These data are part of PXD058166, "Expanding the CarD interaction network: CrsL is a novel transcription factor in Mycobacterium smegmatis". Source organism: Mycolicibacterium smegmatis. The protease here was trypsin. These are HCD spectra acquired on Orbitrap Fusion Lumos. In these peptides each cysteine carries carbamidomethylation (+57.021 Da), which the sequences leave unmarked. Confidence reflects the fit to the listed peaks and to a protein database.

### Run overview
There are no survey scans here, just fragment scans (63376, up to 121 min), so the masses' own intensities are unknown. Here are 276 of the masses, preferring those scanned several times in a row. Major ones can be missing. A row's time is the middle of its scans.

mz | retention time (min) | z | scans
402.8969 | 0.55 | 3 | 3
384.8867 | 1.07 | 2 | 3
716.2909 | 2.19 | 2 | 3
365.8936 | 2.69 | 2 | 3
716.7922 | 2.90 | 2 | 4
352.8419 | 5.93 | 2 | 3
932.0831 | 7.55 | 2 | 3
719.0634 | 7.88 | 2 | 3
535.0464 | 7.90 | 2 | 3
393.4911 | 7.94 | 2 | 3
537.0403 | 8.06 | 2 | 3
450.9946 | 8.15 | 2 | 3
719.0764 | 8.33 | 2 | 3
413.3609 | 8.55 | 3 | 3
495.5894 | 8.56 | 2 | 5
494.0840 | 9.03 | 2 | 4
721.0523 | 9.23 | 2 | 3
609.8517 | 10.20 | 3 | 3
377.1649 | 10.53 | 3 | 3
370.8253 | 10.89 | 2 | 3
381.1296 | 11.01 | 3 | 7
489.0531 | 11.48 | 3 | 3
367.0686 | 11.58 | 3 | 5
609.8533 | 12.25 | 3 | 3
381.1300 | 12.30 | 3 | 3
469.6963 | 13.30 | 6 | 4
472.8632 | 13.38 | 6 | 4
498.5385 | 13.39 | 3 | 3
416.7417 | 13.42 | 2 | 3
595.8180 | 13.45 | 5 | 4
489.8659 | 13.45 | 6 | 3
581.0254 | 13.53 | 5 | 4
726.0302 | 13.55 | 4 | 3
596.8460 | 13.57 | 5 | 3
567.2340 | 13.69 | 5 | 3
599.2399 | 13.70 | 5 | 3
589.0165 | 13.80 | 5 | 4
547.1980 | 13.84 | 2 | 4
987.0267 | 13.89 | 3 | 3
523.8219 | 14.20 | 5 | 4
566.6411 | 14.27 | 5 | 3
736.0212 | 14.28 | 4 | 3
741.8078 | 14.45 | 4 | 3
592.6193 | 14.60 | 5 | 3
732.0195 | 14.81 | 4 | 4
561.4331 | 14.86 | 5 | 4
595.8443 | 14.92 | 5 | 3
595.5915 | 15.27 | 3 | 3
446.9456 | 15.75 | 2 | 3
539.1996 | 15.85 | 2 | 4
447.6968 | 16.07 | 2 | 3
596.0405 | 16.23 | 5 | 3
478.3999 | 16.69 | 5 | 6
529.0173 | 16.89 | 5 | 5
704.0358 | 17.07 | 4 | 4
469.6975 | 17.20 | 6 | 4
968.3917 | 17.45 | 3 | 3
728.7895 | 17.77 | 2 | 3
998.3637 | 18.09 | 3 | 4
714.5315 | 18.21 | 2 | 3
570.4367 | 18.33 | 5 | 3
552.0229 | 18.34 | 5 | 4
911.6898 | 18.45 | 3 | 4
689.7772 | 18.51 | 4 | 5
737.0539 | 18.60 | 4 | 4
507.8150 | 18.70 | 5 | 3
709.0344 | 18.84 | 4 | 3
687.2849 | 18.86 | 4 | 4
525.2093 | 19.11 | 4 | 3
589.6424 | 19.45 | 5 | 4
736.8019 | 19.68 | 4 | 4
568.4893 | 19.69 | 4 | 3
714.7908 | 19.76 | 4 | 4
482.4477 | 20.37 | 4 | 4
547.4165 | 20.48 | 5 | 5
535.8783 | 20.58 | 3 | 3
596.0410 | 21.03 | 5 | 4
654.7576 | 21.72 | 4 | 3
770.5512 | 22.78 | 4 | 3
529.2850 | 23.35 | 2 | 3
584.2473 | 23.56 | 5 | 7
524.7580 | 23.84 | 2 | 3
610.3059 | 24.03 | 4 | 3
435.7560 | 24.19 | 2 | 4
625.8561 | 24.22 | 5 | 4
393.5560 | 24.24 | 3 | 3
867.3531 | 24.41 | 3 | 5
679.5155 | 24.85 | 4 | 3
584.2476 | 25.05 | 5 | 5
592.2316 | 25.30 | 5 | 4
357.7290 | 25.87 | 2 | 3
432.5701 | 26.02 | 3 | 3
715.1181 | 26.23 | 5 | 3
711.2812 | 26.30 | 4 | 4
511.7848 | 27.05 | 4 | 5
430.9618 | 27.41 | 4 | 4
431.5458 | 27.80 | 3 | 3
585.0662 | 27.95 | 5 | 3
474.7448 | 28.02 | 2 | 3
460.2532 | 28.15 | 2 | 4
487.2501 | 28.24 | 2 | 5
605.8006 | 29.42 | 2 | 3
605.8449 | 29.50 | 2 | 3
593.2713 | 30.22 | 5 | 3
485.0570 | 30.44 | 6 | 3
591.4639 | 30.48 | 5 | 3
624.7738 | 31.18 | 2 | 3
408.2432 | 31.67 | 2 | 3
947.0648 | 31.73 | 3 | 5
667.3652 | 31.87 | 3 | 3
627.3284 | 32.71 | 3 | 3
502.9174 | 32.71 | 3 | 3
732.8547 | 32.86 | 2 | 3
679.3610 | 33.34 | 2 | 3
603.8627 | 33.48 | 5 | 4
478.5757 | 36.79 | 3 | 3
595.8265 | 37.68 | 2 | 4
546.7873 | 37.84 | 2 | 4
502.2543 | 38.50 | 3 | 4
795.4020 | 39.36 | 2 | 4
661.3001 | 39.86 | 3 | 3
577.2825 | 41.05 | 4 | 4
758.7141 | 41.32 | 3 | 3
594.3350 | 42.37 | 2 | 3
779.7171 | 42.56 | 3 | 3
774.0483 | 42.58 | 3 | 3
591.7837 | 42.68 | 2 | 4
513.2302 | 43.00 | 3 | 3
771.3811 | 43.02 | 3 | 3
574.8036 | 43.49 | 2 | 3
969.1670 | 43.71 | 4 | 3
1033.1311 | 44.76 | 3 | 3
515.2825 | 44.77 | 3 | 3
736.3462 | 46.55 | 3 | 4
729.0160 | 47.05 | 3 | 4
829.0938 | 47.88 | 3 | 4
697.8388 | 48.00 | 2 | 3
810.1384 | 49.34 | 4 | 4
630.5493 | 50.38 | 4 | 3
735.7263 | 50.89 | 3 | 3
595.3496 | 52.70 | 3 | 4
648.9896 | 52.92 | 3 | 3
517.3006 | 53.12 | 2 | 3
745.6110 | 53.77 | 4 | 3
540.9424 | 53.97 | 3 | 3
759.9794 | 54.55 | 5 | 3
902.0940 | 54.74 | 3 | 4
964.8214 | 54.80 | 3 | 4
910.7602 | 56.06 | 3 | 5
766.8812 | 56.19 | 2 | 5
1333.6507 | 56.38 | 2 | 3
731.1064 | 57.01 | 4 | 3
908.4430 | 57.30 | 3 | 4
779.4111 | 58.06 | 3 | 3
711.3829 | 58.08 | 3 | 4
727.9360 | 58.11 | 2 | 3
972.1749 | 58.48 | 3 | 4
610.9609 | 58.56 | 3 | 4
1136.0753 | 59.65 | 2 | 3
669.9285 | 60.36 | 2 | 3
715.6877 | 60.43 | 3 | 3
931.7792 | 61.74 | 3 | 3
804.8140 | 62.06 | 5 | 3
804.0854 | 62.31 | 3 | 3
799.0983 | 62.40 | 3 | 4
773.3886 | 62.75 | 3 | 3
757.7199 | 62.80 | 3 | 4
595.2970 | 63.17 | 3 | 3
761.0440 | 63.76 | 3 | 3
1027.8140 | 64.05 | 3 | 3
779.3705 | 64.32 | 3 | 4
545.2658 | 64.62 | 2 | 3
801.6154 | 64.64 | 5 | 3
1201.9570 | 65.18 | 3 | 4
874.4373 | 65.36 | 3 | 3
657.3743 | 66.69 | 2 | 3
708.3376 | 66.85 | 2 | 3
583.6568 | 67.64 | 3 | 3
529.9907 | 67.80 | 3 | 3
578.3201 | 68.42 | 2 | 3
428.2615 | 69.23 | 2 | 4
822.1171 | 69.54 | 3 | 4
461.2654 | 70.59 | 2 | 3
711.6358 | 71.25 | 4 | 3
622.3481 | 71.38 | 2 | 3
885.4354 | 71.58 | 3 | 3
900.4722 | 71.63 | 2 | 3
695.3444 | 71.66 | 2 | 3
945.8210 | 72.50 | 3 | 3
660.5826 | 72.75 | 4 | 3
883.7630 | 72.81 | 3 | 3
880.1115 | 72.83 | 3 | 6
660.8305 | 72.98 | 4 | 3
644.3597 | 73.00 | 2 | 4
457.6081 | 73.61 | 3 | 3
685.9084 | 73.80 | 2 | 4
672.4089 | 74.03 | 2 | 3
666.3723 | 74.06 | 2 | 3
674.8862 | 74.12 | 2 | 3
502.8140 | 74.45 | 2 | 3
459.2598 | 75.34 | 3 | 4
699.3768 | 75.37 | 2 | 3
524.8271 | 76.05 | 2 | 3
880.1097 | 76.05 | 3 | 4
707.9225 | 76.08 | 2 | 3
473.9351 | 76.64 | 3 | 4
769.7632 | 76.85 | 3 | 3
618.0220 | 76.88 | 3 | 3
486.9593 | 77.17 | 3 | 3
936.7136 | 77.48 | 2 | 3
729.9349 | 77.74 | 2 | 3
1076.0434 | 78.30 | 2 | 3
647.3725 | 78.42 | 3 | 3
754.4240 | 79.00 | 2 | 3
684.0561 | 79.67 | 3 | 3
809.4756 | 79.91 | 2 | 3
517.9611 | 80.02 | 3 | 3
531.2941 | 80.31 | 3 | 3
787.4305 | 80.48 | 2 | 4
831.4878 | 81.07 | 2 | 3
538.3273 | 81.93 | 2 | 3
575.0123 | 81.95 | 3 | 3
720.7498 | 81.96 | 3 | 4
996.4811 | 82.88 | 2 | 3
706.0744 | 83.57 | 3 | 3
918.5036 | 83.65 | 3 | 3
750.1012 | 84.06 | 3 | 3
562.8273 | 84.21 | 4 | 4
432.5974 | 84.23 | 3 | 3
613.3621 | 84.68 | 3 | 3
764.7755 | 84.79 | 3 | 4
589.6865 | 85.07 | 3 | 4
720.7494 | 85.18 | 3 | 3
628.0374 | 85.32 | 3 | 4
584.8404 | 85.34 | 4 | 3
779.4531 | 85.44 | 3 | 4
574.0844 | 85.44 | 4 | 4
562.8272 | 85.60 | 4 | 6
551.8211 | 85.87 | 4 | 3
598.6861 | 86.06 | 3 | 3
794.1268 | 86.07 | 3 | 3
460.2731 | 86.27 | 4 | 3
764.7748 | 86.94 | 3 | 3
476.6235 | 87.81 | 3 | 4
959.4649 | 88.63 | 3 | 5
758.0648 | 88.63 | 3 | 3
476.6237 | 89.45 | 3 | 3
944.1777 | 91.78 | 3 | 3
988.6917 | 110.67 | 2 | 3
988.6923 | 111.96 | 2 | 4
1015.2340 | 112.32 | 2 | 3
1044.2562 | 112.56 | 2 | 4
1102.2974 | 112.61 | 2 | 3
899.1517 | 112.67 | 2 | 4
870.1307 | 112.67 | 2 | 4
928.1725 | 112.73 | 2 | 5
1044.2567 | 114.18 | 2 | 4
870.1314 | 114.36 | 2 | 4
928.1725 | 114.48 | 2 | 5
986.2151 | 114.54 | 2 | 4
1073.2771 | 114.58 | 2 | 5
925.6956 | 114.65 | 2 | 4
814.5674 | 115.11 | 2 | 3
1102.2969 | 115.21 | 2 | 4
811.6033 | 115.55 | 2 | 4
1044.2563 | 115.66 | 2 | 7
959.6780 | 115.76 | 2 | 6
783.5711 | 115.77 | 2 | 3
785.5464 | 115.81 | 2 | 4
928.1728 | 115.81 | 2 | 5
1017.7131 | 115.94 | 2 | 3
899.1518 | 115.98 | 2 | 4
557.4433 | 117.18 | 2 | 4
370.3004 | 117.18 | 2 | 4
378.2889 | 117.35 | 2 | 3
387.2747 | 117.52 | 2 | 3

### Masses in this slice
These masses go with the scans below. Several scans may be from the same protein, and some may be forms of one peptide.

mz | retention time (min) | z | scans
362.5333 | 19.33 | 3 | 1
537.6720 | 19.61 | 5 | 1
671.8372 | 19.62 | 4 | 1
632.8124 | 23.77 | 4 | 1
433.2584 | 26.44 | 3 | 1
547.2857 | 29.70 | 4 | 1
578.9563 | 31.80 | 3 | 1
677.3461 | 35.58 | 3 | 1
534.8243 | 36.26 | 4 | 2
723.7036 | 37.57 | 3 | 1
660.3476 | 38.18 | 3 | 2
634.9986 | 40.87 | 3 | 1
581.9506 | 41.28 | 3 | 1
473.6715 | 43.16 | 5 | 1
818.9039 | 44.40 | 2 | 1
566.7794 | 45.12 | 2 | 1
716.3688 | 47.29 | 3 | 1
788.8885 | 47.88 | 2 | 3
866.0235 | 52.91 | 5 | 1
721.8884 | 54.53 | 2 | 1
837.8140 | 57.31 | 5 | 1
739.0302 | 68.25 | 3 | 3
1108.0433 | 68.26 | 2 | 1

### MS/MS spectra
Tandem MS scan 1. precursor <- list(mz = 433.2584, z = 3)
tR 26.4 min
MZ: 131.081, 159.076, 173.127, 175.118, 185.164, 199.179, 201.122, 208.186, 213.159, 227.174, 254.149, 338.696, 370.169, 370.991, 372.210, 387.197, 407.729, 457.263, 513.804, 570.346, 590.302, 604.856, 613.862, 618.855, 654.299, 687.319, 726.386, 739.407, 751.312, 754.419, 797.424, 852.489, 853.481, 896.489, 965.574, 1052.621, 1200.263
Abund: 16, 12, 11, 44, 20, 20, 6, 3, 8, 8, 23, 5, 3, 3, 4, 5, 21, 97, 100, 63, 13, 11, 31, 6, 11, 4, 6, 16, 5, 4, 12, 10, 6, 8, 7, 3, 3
Matched peaks: {"175.118": "y1 +R", "387.197": "y3 +PD", "372.210": "y6^2 +TRV", "407.729": "y7^2 +A", "457.263": "y8^2 +V", "513.804": "y9^2 +I", "570.346": "y10^2 +L", "613.862": "y11^2 +S", "159.076": "b2 +AS", "370.169": "y3-17", "726.386": "y6-17", "797.424": "y7-17", "896.489": "y8-17", "604.856": "y11-18^2", "254.149": "b3-18", "131.081": "a2", "173.127": "int SL-28", "185.164": "int IV-28", "199.179": "int LI-28", "201.122": "int SL", "213.159": "int IV", "227.174": "int LI"}
Hits:
1) ASLIVATRVPDR (confident)
Source protein: Hydrolase (MSMEG_2669, A0QVR8)

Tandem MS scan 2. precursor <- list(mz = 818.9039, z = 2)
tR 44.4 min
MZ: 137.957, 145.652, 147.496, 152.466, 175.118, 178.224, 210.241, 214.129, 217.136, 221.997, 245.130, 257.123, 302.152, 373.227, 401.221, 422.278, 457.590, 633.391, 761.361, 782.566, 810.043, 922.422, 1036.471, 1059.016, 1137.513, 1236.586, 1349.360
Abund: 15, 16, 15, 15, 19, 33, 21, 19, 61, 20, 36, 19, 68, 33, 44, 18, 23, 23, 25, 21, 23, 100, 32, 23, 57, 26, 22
Matched peaks: {"175.118": "y1 +R", "922.422": "y8", "1036.471": "y9 +N", "1137.513": "y10 +T", "1236.586": "y11 +V", "245.130": "b2 +ML", "302.152": "b3 +G", "401.221": "b4 +V", "217.136": "a2", "373.227": "a4"}
Hits:
1) MLGVVTNPTFTDADR (confident)
Source protein: Cholesterol oxidase (MSMEG_1604, A0QSU5)

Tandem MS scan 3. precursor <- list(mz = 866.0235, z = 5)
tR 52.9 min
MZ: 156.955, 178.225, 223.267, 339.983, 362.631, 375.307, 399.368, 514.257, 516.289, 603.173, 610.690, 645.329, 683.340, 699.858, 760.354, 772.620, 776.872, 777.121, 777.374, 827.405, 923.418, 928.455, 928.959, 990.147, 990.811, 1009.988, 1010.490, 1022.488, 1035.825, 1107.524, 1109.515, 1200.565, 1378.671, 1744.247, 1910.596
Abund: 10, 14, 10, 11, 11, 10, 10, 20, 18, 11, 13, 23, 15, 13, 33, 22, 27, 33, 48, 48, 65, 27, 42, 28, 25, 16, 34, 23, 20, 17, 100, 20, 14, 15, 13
Matched peaks: {"516.289": "y5", "645.329": "y6 +E", "760.354": "y7 +D", "923.418": "y8 +Y", "1022.488": "y9 +V", "1109.515": "y10 +S", "514.257": "b4", "683.340": "b13^2", "928.455": "b17^2", "1009.988": "b18^2 +Y", "777.374": "y14-18^2", "827.405": "y15-17^2", "928.959": "b17^2 M+1", "1010.490": "b18^2 M+1"}
Hits:
1) RLEDALSGASVEHTIEFYPAGHGFAVPDHLSVYDEAAAQR (probable)
Source protein: Hydrolase (MSMEG_2669, A0QVR8)

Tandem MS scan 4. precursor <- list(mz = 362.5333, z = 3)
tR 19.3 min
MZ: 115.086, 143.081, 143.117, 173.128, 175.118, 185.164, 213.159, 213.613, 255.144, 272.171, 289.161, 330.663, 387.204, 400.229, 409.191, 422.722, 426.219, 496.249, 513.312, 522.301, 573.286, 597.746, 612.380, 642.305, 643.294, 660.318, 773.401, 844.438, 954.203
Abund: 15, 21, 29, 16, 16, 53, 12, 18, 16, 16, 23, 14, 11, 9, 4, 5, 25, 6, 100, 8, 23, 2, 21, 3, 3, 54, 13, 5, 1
Matched peaks: {"175.118": "y1 +R", "289.161": "y3 +GG", "426.219": "y4 +H", "213.613": "y4^2", "573.286": "y5 +F", "660.318": "y6 +S", "330.663": "y6^2", "773.401": "y7 +L", "387.204": "y7^2", "844.438": "y8 +A", "422.722": "y8^2", "409.191": "y4-17", "642.305": "y6-18", "643.294": "y6-17", "143.117": "a2", "115.086": "int AA-28", "143.081": "int AA"}
Hits:
1) VAAALSFHGGR (confident)
Source protein: Hydrolase (MSMEG_2669, A0QVR8)

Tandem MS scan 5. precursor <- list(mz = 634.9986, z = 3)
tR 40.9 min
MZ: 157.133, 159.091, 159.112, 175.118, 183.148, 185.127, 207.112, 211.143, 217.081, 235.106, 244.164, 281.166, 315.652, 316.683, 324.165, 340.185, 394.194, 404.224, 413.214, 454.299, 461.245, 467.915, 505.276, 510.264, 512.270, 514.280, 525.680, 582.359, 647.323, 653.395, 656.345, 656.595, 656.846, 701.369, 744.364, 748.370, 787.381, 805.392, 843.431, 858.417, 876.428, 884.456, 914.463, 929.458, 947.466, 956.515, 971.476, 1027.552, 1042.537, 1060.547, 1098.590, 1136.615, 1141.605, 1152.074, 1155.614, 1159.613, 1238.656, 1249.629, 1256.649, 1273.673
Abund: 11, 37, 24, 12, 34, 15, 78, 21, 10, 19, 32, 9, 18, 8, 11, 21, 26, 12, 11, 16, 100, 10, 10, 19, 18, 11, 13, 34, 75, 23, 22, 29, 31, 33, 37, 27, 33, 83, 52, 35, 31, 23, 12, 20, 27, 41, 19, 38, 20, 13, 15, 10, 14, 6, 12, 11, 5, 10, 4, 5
Matched peaks: {"175.118": "y1 +R", "404.224": "y3 +TQ", "461.245": "y4 +G", "647.323": "y5 +W", "324.165": "y5^2", "748.370": "y6 +T", "805.392": "y7 +G", "876.428": "y8 +A", "947.466": "y9 +A", "1060.547": "y10 +L", "1159.613": "y11 +V", "235.106": "b2 +SF", "744.364": "b7", "843.431": "b8 +V", "956.515": "b9 +L", "1027.552": "b10 +A", "514.280": "b10^2", "1098.590": "b11 +A", "1155.614": "b12 +G", "1256.649": "b13 +T", "315.652": "y5-17^2", "787.381": "y7-18", "394.194": "y7-18^2", "858.417": "y8-18", "929.458": "y9-18", "1042.537": "y10-18", "1141.605": "y11-18", "413.214": "b8-18^2", "505.276": "b10-18^2", "1238.656": "b13-18", "207.112": "a2", "157.133": "int LA-28", "185.127": "int LA", "159.091": "immonium W"}
Hits:
1) SFTATHVVLAAGTWGTQR (confident)
Source protein: Cholesterol oxidase (MSMEG_1604, A0QSU5)
Apparently also in the isolation window: RLPHGAYVELHQPLGPVDEHGHPIPLEYAGAPLPK (6+), giving y2 244.164, y4 454.299, y6 582.359, y7 653.395, b10 1136.615, b11 1273.673

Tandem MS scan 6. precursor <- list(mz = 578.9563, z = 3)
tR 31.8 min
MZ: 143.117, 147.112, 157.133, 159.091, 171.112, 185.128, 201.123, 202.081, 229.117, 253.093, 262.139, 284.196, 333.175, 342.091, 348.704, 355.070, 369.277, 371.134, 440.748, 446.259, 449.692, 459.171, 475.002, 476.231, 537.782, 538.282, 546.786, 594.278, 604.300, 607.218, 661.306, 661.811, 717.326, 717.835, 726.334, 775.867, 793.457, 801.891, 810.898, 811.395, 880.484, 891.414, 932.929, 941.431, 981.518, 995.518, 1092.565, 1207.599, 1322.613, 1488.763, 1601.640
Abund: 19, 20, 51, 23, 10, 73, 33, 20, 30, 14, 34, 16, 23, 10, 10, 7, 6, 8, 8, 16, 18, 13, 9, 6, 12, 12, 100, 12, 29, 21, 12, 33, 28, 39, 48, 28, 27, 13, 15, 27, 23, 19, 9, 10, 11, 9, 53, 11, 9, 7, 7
Matched peaks: {"147.112": "y1 +K", "262.139": "y2 +D", "333.175": "y3 +A", "446.259": "y4 +L", "348.704": "y6^2 +HL", "793.457": "y7 +P", "880.484": "y8 +S", "440.748": "y8^2", "995.518": "y9 +D", "1092.565": "y10 +P", "546.786": "y10^2", "1207.599": "y11 +D", "604.300": "y11^2", "1322.613": "y12 +D", "661.811": "y12^2", "726.334": "y13^2 +E", "775.867": "y14^2 +V", "185.128": "b2 +IA", "284.196": "b3 +V", "537.782": "y10-18^2", "717.326": "y13-18^2", "157.133": "a2", "143.117": "int AV-28", "171.112": "int AV", "201.123": "int VE-28", "229.117": "int VE", "459.171": "int VEDD", "538.282": "y10-18^2 M+1"}
Hits:
1) IAVEDDPDSPHLLADK (confident)
Source protein: Hydrolase (MSMEG_2669, A0QVR8)

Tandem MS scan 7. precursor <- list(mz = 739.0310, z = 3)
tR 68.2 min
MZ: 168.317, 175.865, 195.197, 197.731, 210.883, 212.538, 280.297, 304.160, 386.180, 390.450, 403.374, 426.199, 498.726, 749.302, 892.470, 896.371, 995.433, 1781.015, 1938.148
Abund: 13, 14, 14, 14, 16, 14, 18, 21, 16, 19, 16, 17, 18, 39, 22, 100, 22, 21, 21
Matched peaks: {"304.160": "y2 +ER", "749.302": "y6", "896.371": "y7 +F", "995.433": "y8 +V", "892.470": "b8"}
Hits:
1) IPNWGPINLNTVFSDQDER (probable)
Source protein: Hydrolase (MSMEG_2669, A0QVR8)

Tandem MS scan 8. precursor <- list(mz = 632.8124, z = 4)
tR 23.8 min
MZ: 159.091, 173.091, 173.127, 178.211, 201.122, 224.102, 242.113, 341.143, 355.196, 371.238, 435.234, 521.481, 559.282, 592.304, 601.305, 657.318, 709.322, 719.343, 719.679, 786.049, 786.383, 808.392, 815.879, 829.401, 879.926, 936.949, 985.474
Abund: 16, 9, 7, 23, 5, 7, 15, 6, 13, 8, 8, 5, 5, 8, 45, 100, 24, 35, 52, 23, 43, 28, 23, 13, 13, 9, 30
Matched peaks: {"435.234": "y3 +PYR", "601.305": "y10^2", "815.879": "y14^2", "879.926": "y15^2 +K", "936.949": "y16^2 +N", "985.474": "y17^2 +P", "657.318": "y17^3", "719.343": "y18^3 +W", "786.049": "y20^3 +SL", "173.091": "b2 +AT", "559.282": "b5 +SLW", "592.304": "y10-18^2", "242.113": "b3-18", "355.196": "b4-18", "173.127": "int SL-28", "201.122": "int SL", "159.091": "immonium W", "719.679": "y18^3 M+1", "786.383": "y20^3 M+1"}
Hits:
1) ATSLWPNKGEQDQRPAQGEPYR (probable)
Source protein: Cholesterol oxidase (MSMEG_1604, A0QSU5)

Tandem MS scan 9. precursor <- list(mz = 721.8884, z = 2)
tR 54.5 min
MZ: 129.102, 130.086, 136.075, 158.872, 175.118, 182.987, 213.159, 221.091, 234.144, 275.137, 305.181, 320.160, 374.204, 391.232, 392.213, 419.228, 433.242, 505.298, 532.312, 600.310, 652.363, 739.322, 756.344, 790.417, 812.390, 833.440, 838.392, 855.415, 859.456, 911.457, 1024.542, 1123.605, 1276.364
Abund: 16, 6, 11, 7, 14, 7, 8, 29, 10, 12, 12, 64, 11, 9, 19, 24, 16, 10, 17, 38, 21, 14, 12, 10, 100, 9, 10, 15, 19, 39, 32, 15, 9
Matched peaks: {"175.118": "y1 +R", "600.310": "y4 +VYY", "812.390": "y6 +PD", "911.457": "y7 +V", "1024.542": "y8 +L", "1123.605": "y9 +V", "221.091": "b2 +GY", "320.160": "b3 +V", "419.228": "b4 +V", "532.312": "b5 +L", "391.232": "a4", "213.159": "int VL", "136.075": "immonium Y"}
Hits:
1) GYVVLVPDVYYR (confident)
Source protein: Hydrolase (MSMEG_2669, A0QVR8)

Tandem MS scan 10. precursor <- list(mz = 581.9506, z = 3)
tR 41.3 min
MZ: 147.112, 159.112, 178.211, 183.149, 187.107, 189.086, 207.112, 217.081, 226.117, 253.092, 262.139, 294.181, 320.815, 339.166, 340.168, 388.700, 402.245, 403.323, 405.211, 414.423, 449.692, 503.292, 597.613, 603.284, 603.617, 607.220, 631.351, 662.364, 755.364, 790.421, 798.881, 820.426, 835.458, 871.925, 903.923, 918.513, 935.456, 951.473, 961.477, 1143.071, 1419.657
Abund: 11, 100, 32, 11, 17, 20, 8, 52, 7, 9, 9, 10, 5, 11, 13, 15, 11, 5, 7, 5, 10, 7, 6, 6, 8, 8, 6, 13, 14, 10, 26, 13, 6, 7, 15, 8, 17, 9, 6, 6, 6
Matched peaks: {"790.421": "y6", "918.513": "y7 +K", "755.364": "y12^2", "798.881": "y13^2 +S", "207.112": "a2"}
Hits:
1) FSDEEFAKTSWQLR (likely)
Source protein: Cholesterol oxidase (MSMEG_1604, A0QSU5), if the peptide is right

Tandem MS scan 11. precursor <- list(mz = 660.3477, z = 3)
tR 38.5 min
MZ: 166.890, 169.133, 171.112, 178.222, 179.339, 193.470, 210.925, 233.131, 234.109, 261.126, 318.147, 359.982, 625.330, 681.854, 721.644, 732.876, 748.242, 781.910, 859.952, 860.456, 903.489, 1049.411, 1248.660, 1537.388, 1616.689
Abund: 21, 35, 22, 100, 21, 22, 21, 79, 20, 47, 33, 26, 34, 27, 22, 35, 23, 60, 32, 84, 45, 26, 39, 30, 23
Matched peaks: {"903.489": "y8", "1248.660": "y11 +PTF", "681.854": "y12^2 +N", "781.910": "y14^2 +VT", "859.952": "y16^2 +GV", "261.126": "b2 +M(+15.99)L", "318.147": "b3 +G", "233.131": "a2"}
Hits:
1) M(+15.99)LGVVTNPTFTDADRVVK (probable)
Source protein: Cholesterol oxidase (MSMEG_1604, A0QSU5)

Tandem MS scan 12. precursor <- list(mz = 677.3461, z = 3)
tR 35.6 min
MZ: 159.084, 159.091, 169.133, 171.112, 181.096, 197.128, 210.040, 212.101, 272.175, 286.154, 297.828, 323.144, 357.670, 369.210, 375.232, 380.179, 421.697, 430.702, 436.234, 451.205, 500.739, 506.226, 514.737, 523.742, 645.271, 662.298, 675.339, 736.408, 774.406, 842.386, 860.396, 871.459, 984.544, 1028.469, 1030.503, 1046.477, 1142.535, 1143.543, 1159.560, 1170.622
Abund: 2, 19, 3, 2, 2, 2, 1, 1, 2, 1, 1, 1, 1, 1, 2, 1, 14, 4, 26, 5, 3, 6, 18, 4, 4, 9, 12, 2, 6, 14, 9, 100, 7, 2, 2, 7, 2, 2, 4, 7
Matched peaks: {"375.232": "y3 +VTR", "675.339": "y6 +GNE", "774.406": "y7 +V", "871.459": "y8 +P", "436.234": "y8^2", "984.544": "y9 +I", "1170.622": "y10 +W", "323.144": "b3 +QGH", "451.205": "b5 +GA", "662.298": "b7 +PN", "380.179": "b8^2 +P", "860.396": "b9 +T", "430.702": "b9^2", "1046.477": "b10 +W", "523.742": "b10^2", "1159.560": "b11 +I", "645.271": "b7-17", "842.386": "b9-18", "421.697": "b9-18^2", "1028.469": "b10-18", "514.737": "b10-18^2", "1142.535": "b11-17", "169.133": "int PV-28", "197.128": "int PV", "212.101": "int PN", "159.091": "immonium W", "1143.543": "b11-17 M+1"}
Hits:
1) QGHGAPNPTWIPVGNEVTR (confident)
Source protein: Cholesterol oxidase (MSMEG_1604, A0QSU5)

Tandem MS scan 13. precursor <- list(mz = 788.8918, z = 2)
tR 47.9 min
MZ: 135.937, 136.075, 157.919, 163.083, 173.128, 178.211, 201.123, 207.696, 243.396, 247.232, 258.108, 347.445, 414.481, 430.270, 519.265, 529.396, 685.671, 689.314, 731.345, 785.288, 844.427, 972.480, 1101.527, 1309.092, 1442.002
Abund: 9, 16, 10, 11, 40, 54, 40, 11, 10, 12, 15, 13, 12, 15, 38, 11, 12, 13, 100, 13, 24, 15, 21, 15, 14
Matched peaks: {"519.265": "y4", "731.345": "y6 +PD", "844.427": "y7 +L", "972.480": "y8 +Q", "1101.527": "y9 +E", "201.123": "b2 +TV", "173.128": "a2", "258.108": "int EQ"}
Hits:
1) TVAGFEQLPDGTWR (probable)
Source protein: Cholesterol oxidase (MSMEG_1604, A0QSU5)

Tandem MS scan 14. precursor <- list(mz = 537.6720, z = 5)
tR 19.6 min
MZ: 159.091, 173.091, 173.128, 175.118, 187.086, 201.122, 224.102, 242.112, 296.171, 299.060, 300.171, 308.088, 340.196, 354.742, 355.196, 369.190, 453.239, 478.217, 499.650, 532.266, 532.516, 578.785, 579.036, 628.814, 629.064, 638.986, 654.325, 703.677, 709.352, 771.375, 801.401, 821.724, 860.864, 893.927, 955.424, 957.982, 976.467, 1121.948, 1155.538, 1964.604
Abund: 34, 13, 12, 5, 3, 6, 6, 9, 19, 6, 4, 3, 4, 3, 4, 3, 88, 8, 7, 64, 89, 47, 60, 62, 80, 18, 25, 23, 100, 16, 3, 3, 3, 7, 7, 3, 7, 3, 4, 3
Compared with scan 8, this peptide measures about 156.10 Da heavier. Recurring here: that scan's b2. Shifted by that mass, divided by the ion's charge: that scan's y14^2 to 893.927 (y15^2 here), y15^2 to 957.982 (y16^2 here), y17^3 to 709.352 (y18^3 here), y18^3 to 771.375 (y19^3 here).
Matched peaks: {"175.118": "y1 +R", "296.171": "y4^2 +PYR", "893.927": "y15^2", "957.982": "y16^2 +K", "638.986": "y16^3", "709.352": "y18^3 +PN", "771.375": "y19^3 +W", "173.091": "b2 +AT", "242.112": "b3-18", "355.196": "b4-18", "340.196": "int PNK", "159.091": "immonium W"}
Hits:
1) ATSLWPNKGEQDQRPAQGEPYRR (probable)
Source protein: Cholesterol oxidase (MSMEG_1604, A0QSU5)

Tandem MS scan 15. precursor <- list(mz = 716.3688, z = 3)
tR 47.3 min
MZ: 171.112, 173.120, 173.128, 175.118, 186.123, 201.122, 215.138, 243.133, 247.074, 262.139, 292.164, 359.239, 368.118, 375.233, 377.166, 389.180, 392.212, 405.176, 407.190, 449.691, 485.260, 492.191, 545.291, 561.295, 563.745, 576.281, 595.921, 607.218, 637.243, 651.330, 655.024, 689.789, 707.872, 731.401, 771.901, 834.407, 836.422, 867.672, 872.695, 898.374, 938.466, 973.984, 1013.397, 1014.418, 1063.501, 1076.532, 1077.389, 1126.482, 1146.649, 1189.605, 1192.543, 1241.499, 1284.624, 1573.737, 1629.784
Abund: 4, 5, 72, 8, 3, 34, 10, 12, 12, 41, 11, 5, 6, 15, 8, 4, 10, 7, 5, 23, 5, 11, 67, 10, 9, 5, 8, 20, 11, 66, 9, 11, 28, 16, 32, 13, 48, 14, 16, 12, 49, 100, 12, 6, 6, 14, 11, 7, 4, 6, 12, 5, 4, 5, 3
Matched peaks: {"175.118": "y1 +R", "375.233": "y3 +TV", "545.291": "y9^2", "651.330": "y11^2 +PD", "707.872": "y12^2 +L", "771.901": "y13^2 +Q", "836.422": "y14^2 +E", "938.466": "y16^2 +GF", "973.984": "y17^2 +A", "201.122": "b2 +TV", "1284.624": "y11-17", "173.128": "a2", "171.112": "int VA", "405.176": "int FEQ"}
Hits:
1) TVAGFEQLPDGTWRVDTVR (confident)
Source protein: Cholesterol oxidase (MSMEG_1604, A0QSU5)
Apparently also in the isolation window: DGQPLFHDESGYAGLSDIAR (3+), giving y3 359.239, y5 561.295, y7 731.401, b10 1126.482

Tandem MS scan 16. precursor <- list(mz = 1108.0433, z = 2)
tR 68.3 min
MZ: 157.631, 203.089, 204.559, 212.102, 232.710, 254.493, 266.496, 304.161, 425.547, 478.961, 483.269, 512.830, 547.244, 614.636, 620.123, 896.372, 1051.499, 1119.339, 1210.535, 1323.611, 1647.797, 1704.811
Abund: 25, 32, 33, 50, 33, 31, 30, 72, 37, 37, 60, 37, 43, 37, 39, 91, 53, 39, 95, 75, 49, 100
Matched peaks: {"304.161": "y2 +ER", "547.244": "y4 +QD", "896.372": "y7 +FSD", "1210.535": "y10 +NTV", "1323.611": "y11 +L", "1647.797": "y14 +PIN", "1704.811": "y15 +G", "1051.499": "y18^2 +PNW", "212.102": "int PN"}
Hits:
1) IPNWGPINLNTVFSDQDER (probable)
Source protein: Hydrolase (MSMEG_2669, A0QVR8)

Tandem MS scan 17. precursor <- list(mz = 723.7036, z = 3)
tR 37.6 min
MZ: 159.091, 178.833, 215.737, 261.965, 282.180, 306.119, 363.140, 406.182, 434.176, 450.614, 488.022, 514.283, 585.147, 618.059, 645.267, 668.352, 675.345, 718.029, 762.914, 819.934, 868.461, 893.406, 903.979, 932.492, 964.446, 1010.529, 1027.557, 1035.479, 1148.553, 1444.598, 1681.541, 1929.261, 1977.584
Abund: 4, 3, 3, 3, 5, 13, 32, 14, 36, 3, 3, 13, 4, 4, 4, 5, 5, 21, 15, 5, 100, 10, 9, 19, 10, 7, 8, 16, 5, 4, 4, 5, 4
Matched peaks: {"1027.557": "y9", "514.283": "y9^2", "762.914": "y13^2", "819.934": "y14^2 +N", "868.461": "y15^2 +P", "903.979": "y16^2 +A", "932.492": "y17^2 +G", "306.119": "b3 +(-17.03)-QGH", "363.140": "b4 +G", "434.176": "b5 +A", "645.267": "b7 +PN", "1010.529": "y9-17", "406.182": "a5", "718.029": "precursor-17^3", "159.091": "immonium W"}
Hits:
1) (-17.03)-QGHGAPNPTWIPVGNEVTRR (probable)
Source protein: Cholesterol oxidase (MSMEG_1604, A0QSU5)

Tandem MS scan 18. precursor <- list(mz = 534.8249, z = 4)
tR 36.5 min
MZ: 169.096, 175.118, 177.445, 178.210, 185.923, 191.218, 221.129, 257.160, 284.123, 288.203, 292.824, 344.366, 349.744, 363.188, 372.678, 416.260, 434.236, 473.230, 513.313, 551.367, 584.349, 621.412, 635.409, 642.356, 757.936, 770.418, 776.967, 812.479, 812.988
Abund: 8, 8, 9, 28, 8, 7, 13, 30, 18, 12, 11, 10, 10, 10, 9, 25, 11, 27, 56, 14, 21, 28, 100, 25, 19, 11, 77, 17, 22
Matched peaks: {"175.118": "y1 +R", "288.203": "y2 +L", "416.260": "y4 +GA", "513.313": "y5 +P", "257.160": "y5^2", "584.349": "y6 +A", "770.418": "y8 +AD", "434.236": "y9^2 +P", "757.936": "y15^2", "551.367": "b5", "635.409": "b12^2", "776.967": "b15^2 +PAD", "812.479": "b16^2 +A", "169.096": "int AP", "284.123": "int PAD", "812.988": "b16^2 M+1"}
Hits:
1) RLAPIAPVRPVVPADAPGALR (probable)
Source protein: Cholesterol oxidase (MSMEG_1604, A0QSU5)

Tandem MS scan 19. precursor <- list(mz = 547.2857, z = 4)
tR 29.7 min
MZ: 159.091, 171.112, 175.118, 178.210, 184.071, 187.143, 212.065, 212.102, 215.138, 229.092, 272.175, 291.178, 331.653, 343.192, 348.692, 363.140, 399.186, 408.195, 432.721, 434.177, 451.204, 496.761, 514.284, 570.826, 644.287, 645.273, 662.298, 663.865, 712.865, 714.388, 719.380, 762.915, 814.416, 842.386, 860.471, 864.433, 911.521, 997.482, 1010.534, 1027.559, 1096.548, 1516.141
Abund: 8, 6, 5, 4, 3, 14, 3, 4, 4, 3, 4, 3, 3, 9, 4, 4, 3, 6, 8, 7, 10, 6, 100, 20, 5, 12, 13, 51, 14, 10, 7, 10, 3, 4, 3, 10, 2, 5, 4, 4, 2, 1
Against scan 17, this peptide measures about 17.02 Da heavier. The peaks in common include that scan's y9, y9^2 and y13^2. Shifted by that mass: that scan's b5 to 451.204, b7 to 662.298.
Matched peaks: {"175.118": "y1 +R", "1027.559": "y9", "514.284": "y9^2", "343.192": "y9^3", "570.826": "y10^2 +I", "663.865": "y11^2 +W", "714.388": "y12^2 +T", "762.915": "y13^2 +P", "451.204": "b5", "662.298": "b7 +PN", "331.653": "b7^2", "814.416": "y7-17", "1010.534": "y9-17", "363.140": "b4-17", "434.177": "b5-17", "644.287": "b7-18", "645.273": "b7-17", "842.386": "b9-18", "212.102": "int PN", "159.091": "immonium W"}
Hits:
1) QGHGAPNPTWIPVGNEVTRR (probable)
Source protein: Cholesterol oxidase (MSMEG_1604, A0QSU5)

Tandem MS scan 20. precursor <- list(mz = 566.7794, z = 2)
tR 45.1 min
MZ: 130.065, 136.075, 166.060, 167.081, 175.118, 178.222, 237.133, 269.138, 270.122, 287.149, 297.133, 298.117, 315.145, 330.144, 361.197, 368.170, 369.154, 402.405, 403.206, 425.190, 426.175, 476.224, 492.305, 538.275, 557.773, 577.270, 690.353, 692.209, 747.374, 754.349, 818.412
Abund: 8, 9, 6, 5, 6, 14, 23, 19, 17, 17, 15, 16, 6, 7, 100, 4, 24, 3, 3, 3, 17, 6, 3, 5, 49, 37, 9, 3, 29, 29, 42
Matched peaks: {"175.118": "y1 +R", "361.197": "y2 +W", "476.224": "y3 +D", "577.270": "y4 +T", "690.353": "y5 +I", "747.374": "y6 +G", "818.412": "y7 +A", "315.145": "b2 +QW", "297.133": "b2-18", "298.117": "b2-17", "368.170": "b3-18", "369.154": "b3-17", "425.190": "b4-18", "426.175": "b4-17", "538.275": "b5-18", "754.349": "b7-18", "287.149": "a2", "557.773": "precursor-18^2"}
Hits:
1) QWAGITDWR (confident)
Source protein: Cholesterol oxidase (MSMEG_1604, A0QSU5)

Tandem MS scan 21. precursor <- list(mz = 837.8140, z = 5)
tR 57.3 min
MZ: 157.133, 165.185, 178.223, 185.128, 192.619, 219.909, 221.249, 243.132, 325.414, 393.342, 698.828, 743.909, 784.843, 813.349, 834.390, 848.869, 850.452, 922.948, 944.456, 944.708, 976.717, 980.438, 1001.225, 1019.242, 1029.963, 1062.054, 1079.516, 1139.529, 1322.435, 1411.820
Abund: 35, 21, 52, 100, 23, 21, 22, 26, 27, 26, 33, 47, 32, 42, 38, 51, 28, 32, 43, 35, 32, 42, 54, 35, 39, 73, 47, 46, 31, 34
Matched peaks: {"834.390": "y7", "1139.529": "y10 +ASF", "784.843": "y14^2", "813.349": "y15^2 +G", "848.869": "y16^2 +A", "185.128": "b2 +IA", "157.133": "a2"}
Hits:
1) IAVEDDPDSPHLLADKIQAVVYVAGAENDASFTEDDAKR (possible)
Source protein: Hydrolase (MSMEG_2669, A0QVR8), if the peptide is right

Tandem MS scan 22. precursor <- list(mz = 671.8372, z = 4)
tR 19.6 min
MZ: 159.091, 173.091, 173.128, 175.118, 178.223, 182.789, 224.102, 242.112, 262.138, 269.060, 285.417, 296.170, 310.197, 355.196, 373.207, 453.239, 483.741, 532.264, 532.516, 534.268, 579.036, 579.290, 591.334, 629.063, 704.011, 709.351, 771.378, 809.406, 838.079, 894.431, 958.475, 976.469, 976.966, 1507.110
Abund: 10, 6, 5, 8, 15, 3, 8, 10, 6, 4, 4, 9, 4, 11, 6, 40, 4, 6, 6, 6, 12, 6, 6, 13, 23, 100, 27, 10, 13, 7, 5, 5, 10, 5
The same neutral mass as scan 14, at another charge and at about the same time. Shared peaks include scan 14's b2, y1, y4^2, y18^3 and y19^3.
Matched peaks: {"175.118": "y1 +R", "591.334": "y4 +PYR", "296.170": "y4^2", "534.268": "y13^3", "709.351": "y18^3", "771.378": "y19^3 +W", "838.079": "y21^3 +SL", "173.091": "b2 +AT", "373.207": "b4 +SL", "958.475": "y8-18", "242.112": "b3-18", "355.196": "b4-18", "159.091": "immonium W"}
Hits:
1) ATSLWPNKGEQDQRPAQGEPYRR (probable)
Source protein: Cholesterol oxidase (MSMEG_1604, A0QSU5)

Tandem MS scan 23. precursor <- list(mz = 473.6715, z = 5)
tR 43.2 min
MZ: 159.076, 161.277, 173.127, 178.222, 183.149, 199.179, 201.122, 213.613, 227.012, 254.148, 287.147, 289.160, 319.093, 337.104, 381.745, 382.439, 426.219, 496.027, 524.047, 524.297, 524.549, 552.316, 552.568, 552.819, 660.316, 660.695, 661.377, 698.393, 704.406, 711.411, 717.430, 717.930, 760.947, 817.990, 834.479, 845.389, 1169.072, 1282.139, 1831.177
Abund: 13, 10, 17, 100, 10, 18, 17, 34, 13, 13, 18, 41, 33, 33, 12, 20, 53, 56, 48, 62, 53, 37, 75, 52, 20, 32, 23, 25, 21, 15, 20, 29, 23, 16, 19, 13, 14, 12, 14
Compared with scan 4, the neutral mass is about 1278.74 Da heavier. Recurring here: that scan's y3, y4, y4^2 and y6.
Matched peaks: {"289.160": "y3 +GGR", "426.219": "y4 +H", "213.613": "y4^2", "287.147": "y5^2 +F", "660.316": "y6 +S", "660.695": "y19^3", "698.393": "y20^3 +I", "159.076": "b2 +AS", "760.947": "b15^2", "254.148": "b3-18"}
Hits:
1) ASLIVATRVPDRVAAALSFHGGR (probable)
Source protein: Hydrolase (MSMEG_2669, A0QVR8)

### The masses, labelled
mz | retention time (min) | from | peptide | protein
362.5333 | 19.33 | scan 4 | VAAALSFHGGR | Hydrolase (A0QVR8)
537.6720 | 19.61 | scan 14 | ATSLWPNKGEQDQRPAQGEPYRR | Cholesterol oxidase (A0QSU5)
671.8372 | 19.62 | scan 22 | ATSLWPNKGEQDQRPAQGEPYRR | Cholesterol oxidase (A0QSU5)
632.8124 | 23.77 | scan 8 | ATSLWPNKGEQDQRPAQGEPYR | Cholesterol oxidase (A0QSU5)
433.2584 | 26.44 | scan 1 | ASLIVATRVPDR | Hydrolase (A0QVR8)
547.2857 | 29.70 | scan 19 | QGHGAPNPTWIPVGNEVTRR | Cholesterol oxidase (A0QSU5)
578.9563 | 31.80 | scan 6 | IAVEDDPDSPHLLADK | Hydrolase (A0QVR8)
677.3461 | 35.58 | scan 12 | QGHGAPNPTWIPVGNEVTR | Cholesterol oxidase (A0QSU5)
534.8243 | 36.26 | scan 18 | RLAPIAPVRPVVPADAPGALR | Cholesterol oxidase (A0QSU5)
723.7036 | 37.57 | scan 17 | (-17.03)-QGHGAPNPTWIPVGNEVTRR | Cholesterol oxidase (A0QSU5)
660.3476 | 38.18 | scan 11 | M(+15.99)LGVVTNPTFTDADRVVK | Cholesterol oxidase (A0QSU5)
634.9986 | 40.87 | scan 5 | SFTATHVVLAAGTWGTQR | Cholesterol oxidase (A0QSU5)
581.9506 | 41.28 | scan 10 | FSDEEFAKTSWQLR (uncertain) | Cholesterol oxidase (A0QSU5), if the peptide is right
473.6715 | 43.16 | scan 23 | ASLIVATRVPDRVAAALSFHGGR | Hydrolase (A0QVR8)
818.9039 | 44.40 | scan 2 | MLGVVTNPTFTDADR | Cholesterol oxidase (A0QSU5)
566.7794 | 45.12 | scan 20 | QWAGITDWR | Cholesterol oxidase (A0QSU5)
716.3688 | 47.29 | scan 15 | TVAGFEQLPDGTWRVDTVR | Cholesterol oxidase (A0QSU5)
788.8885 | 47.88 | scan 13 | TVAGFEQLPDGTWR | Cholesterol oxidase (A0QSU5)
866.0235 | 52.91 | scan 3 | RLEDALSGASVEHTIEFYPAGHGFAVPDHLSVYDEAAAQR | Hydrolase (A0QVR8)
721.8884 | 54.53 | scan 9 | GYVVLVPDVYYR | Hydrolase (A0QVR8)
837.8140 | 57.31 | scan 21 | IAVEDDPDSPHLLADKIQAVVYVAGAENDASFTEDDAKR (uncertain) | Hydrolase (A0QVR8), if the peptide is right
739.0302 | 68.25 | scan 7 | IPNWGPINLNTVFSDQDER | Hydrolase (A0QVR8)
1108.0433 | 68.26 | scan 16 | IPNWGPINLNTVFSDQDER | Hydrolase (A0QVR8)

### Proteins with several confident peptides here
- Scans 1, 3, 4, 6, 7, 9, 16 and 23: 7 peptides of Hydrolase (MSMEG_2669, A0QVR8). These scans cover residues 55-85, 133-171 and 194-233 of its 249 residues. Scan 21 may belong here too.
- Scans 2, 5, 8, 11, 12, 13, 14, 15, 17, 18, 19, 20 and 22: 11 peptides of Cholesterol oxidase (MSMEG_1604, A0QSU5). These scans cover residues 105-113, 126-143, 229-247, 258-275, 427-446 and 525-567 of its 578 residues. Scan 10 may belong here too.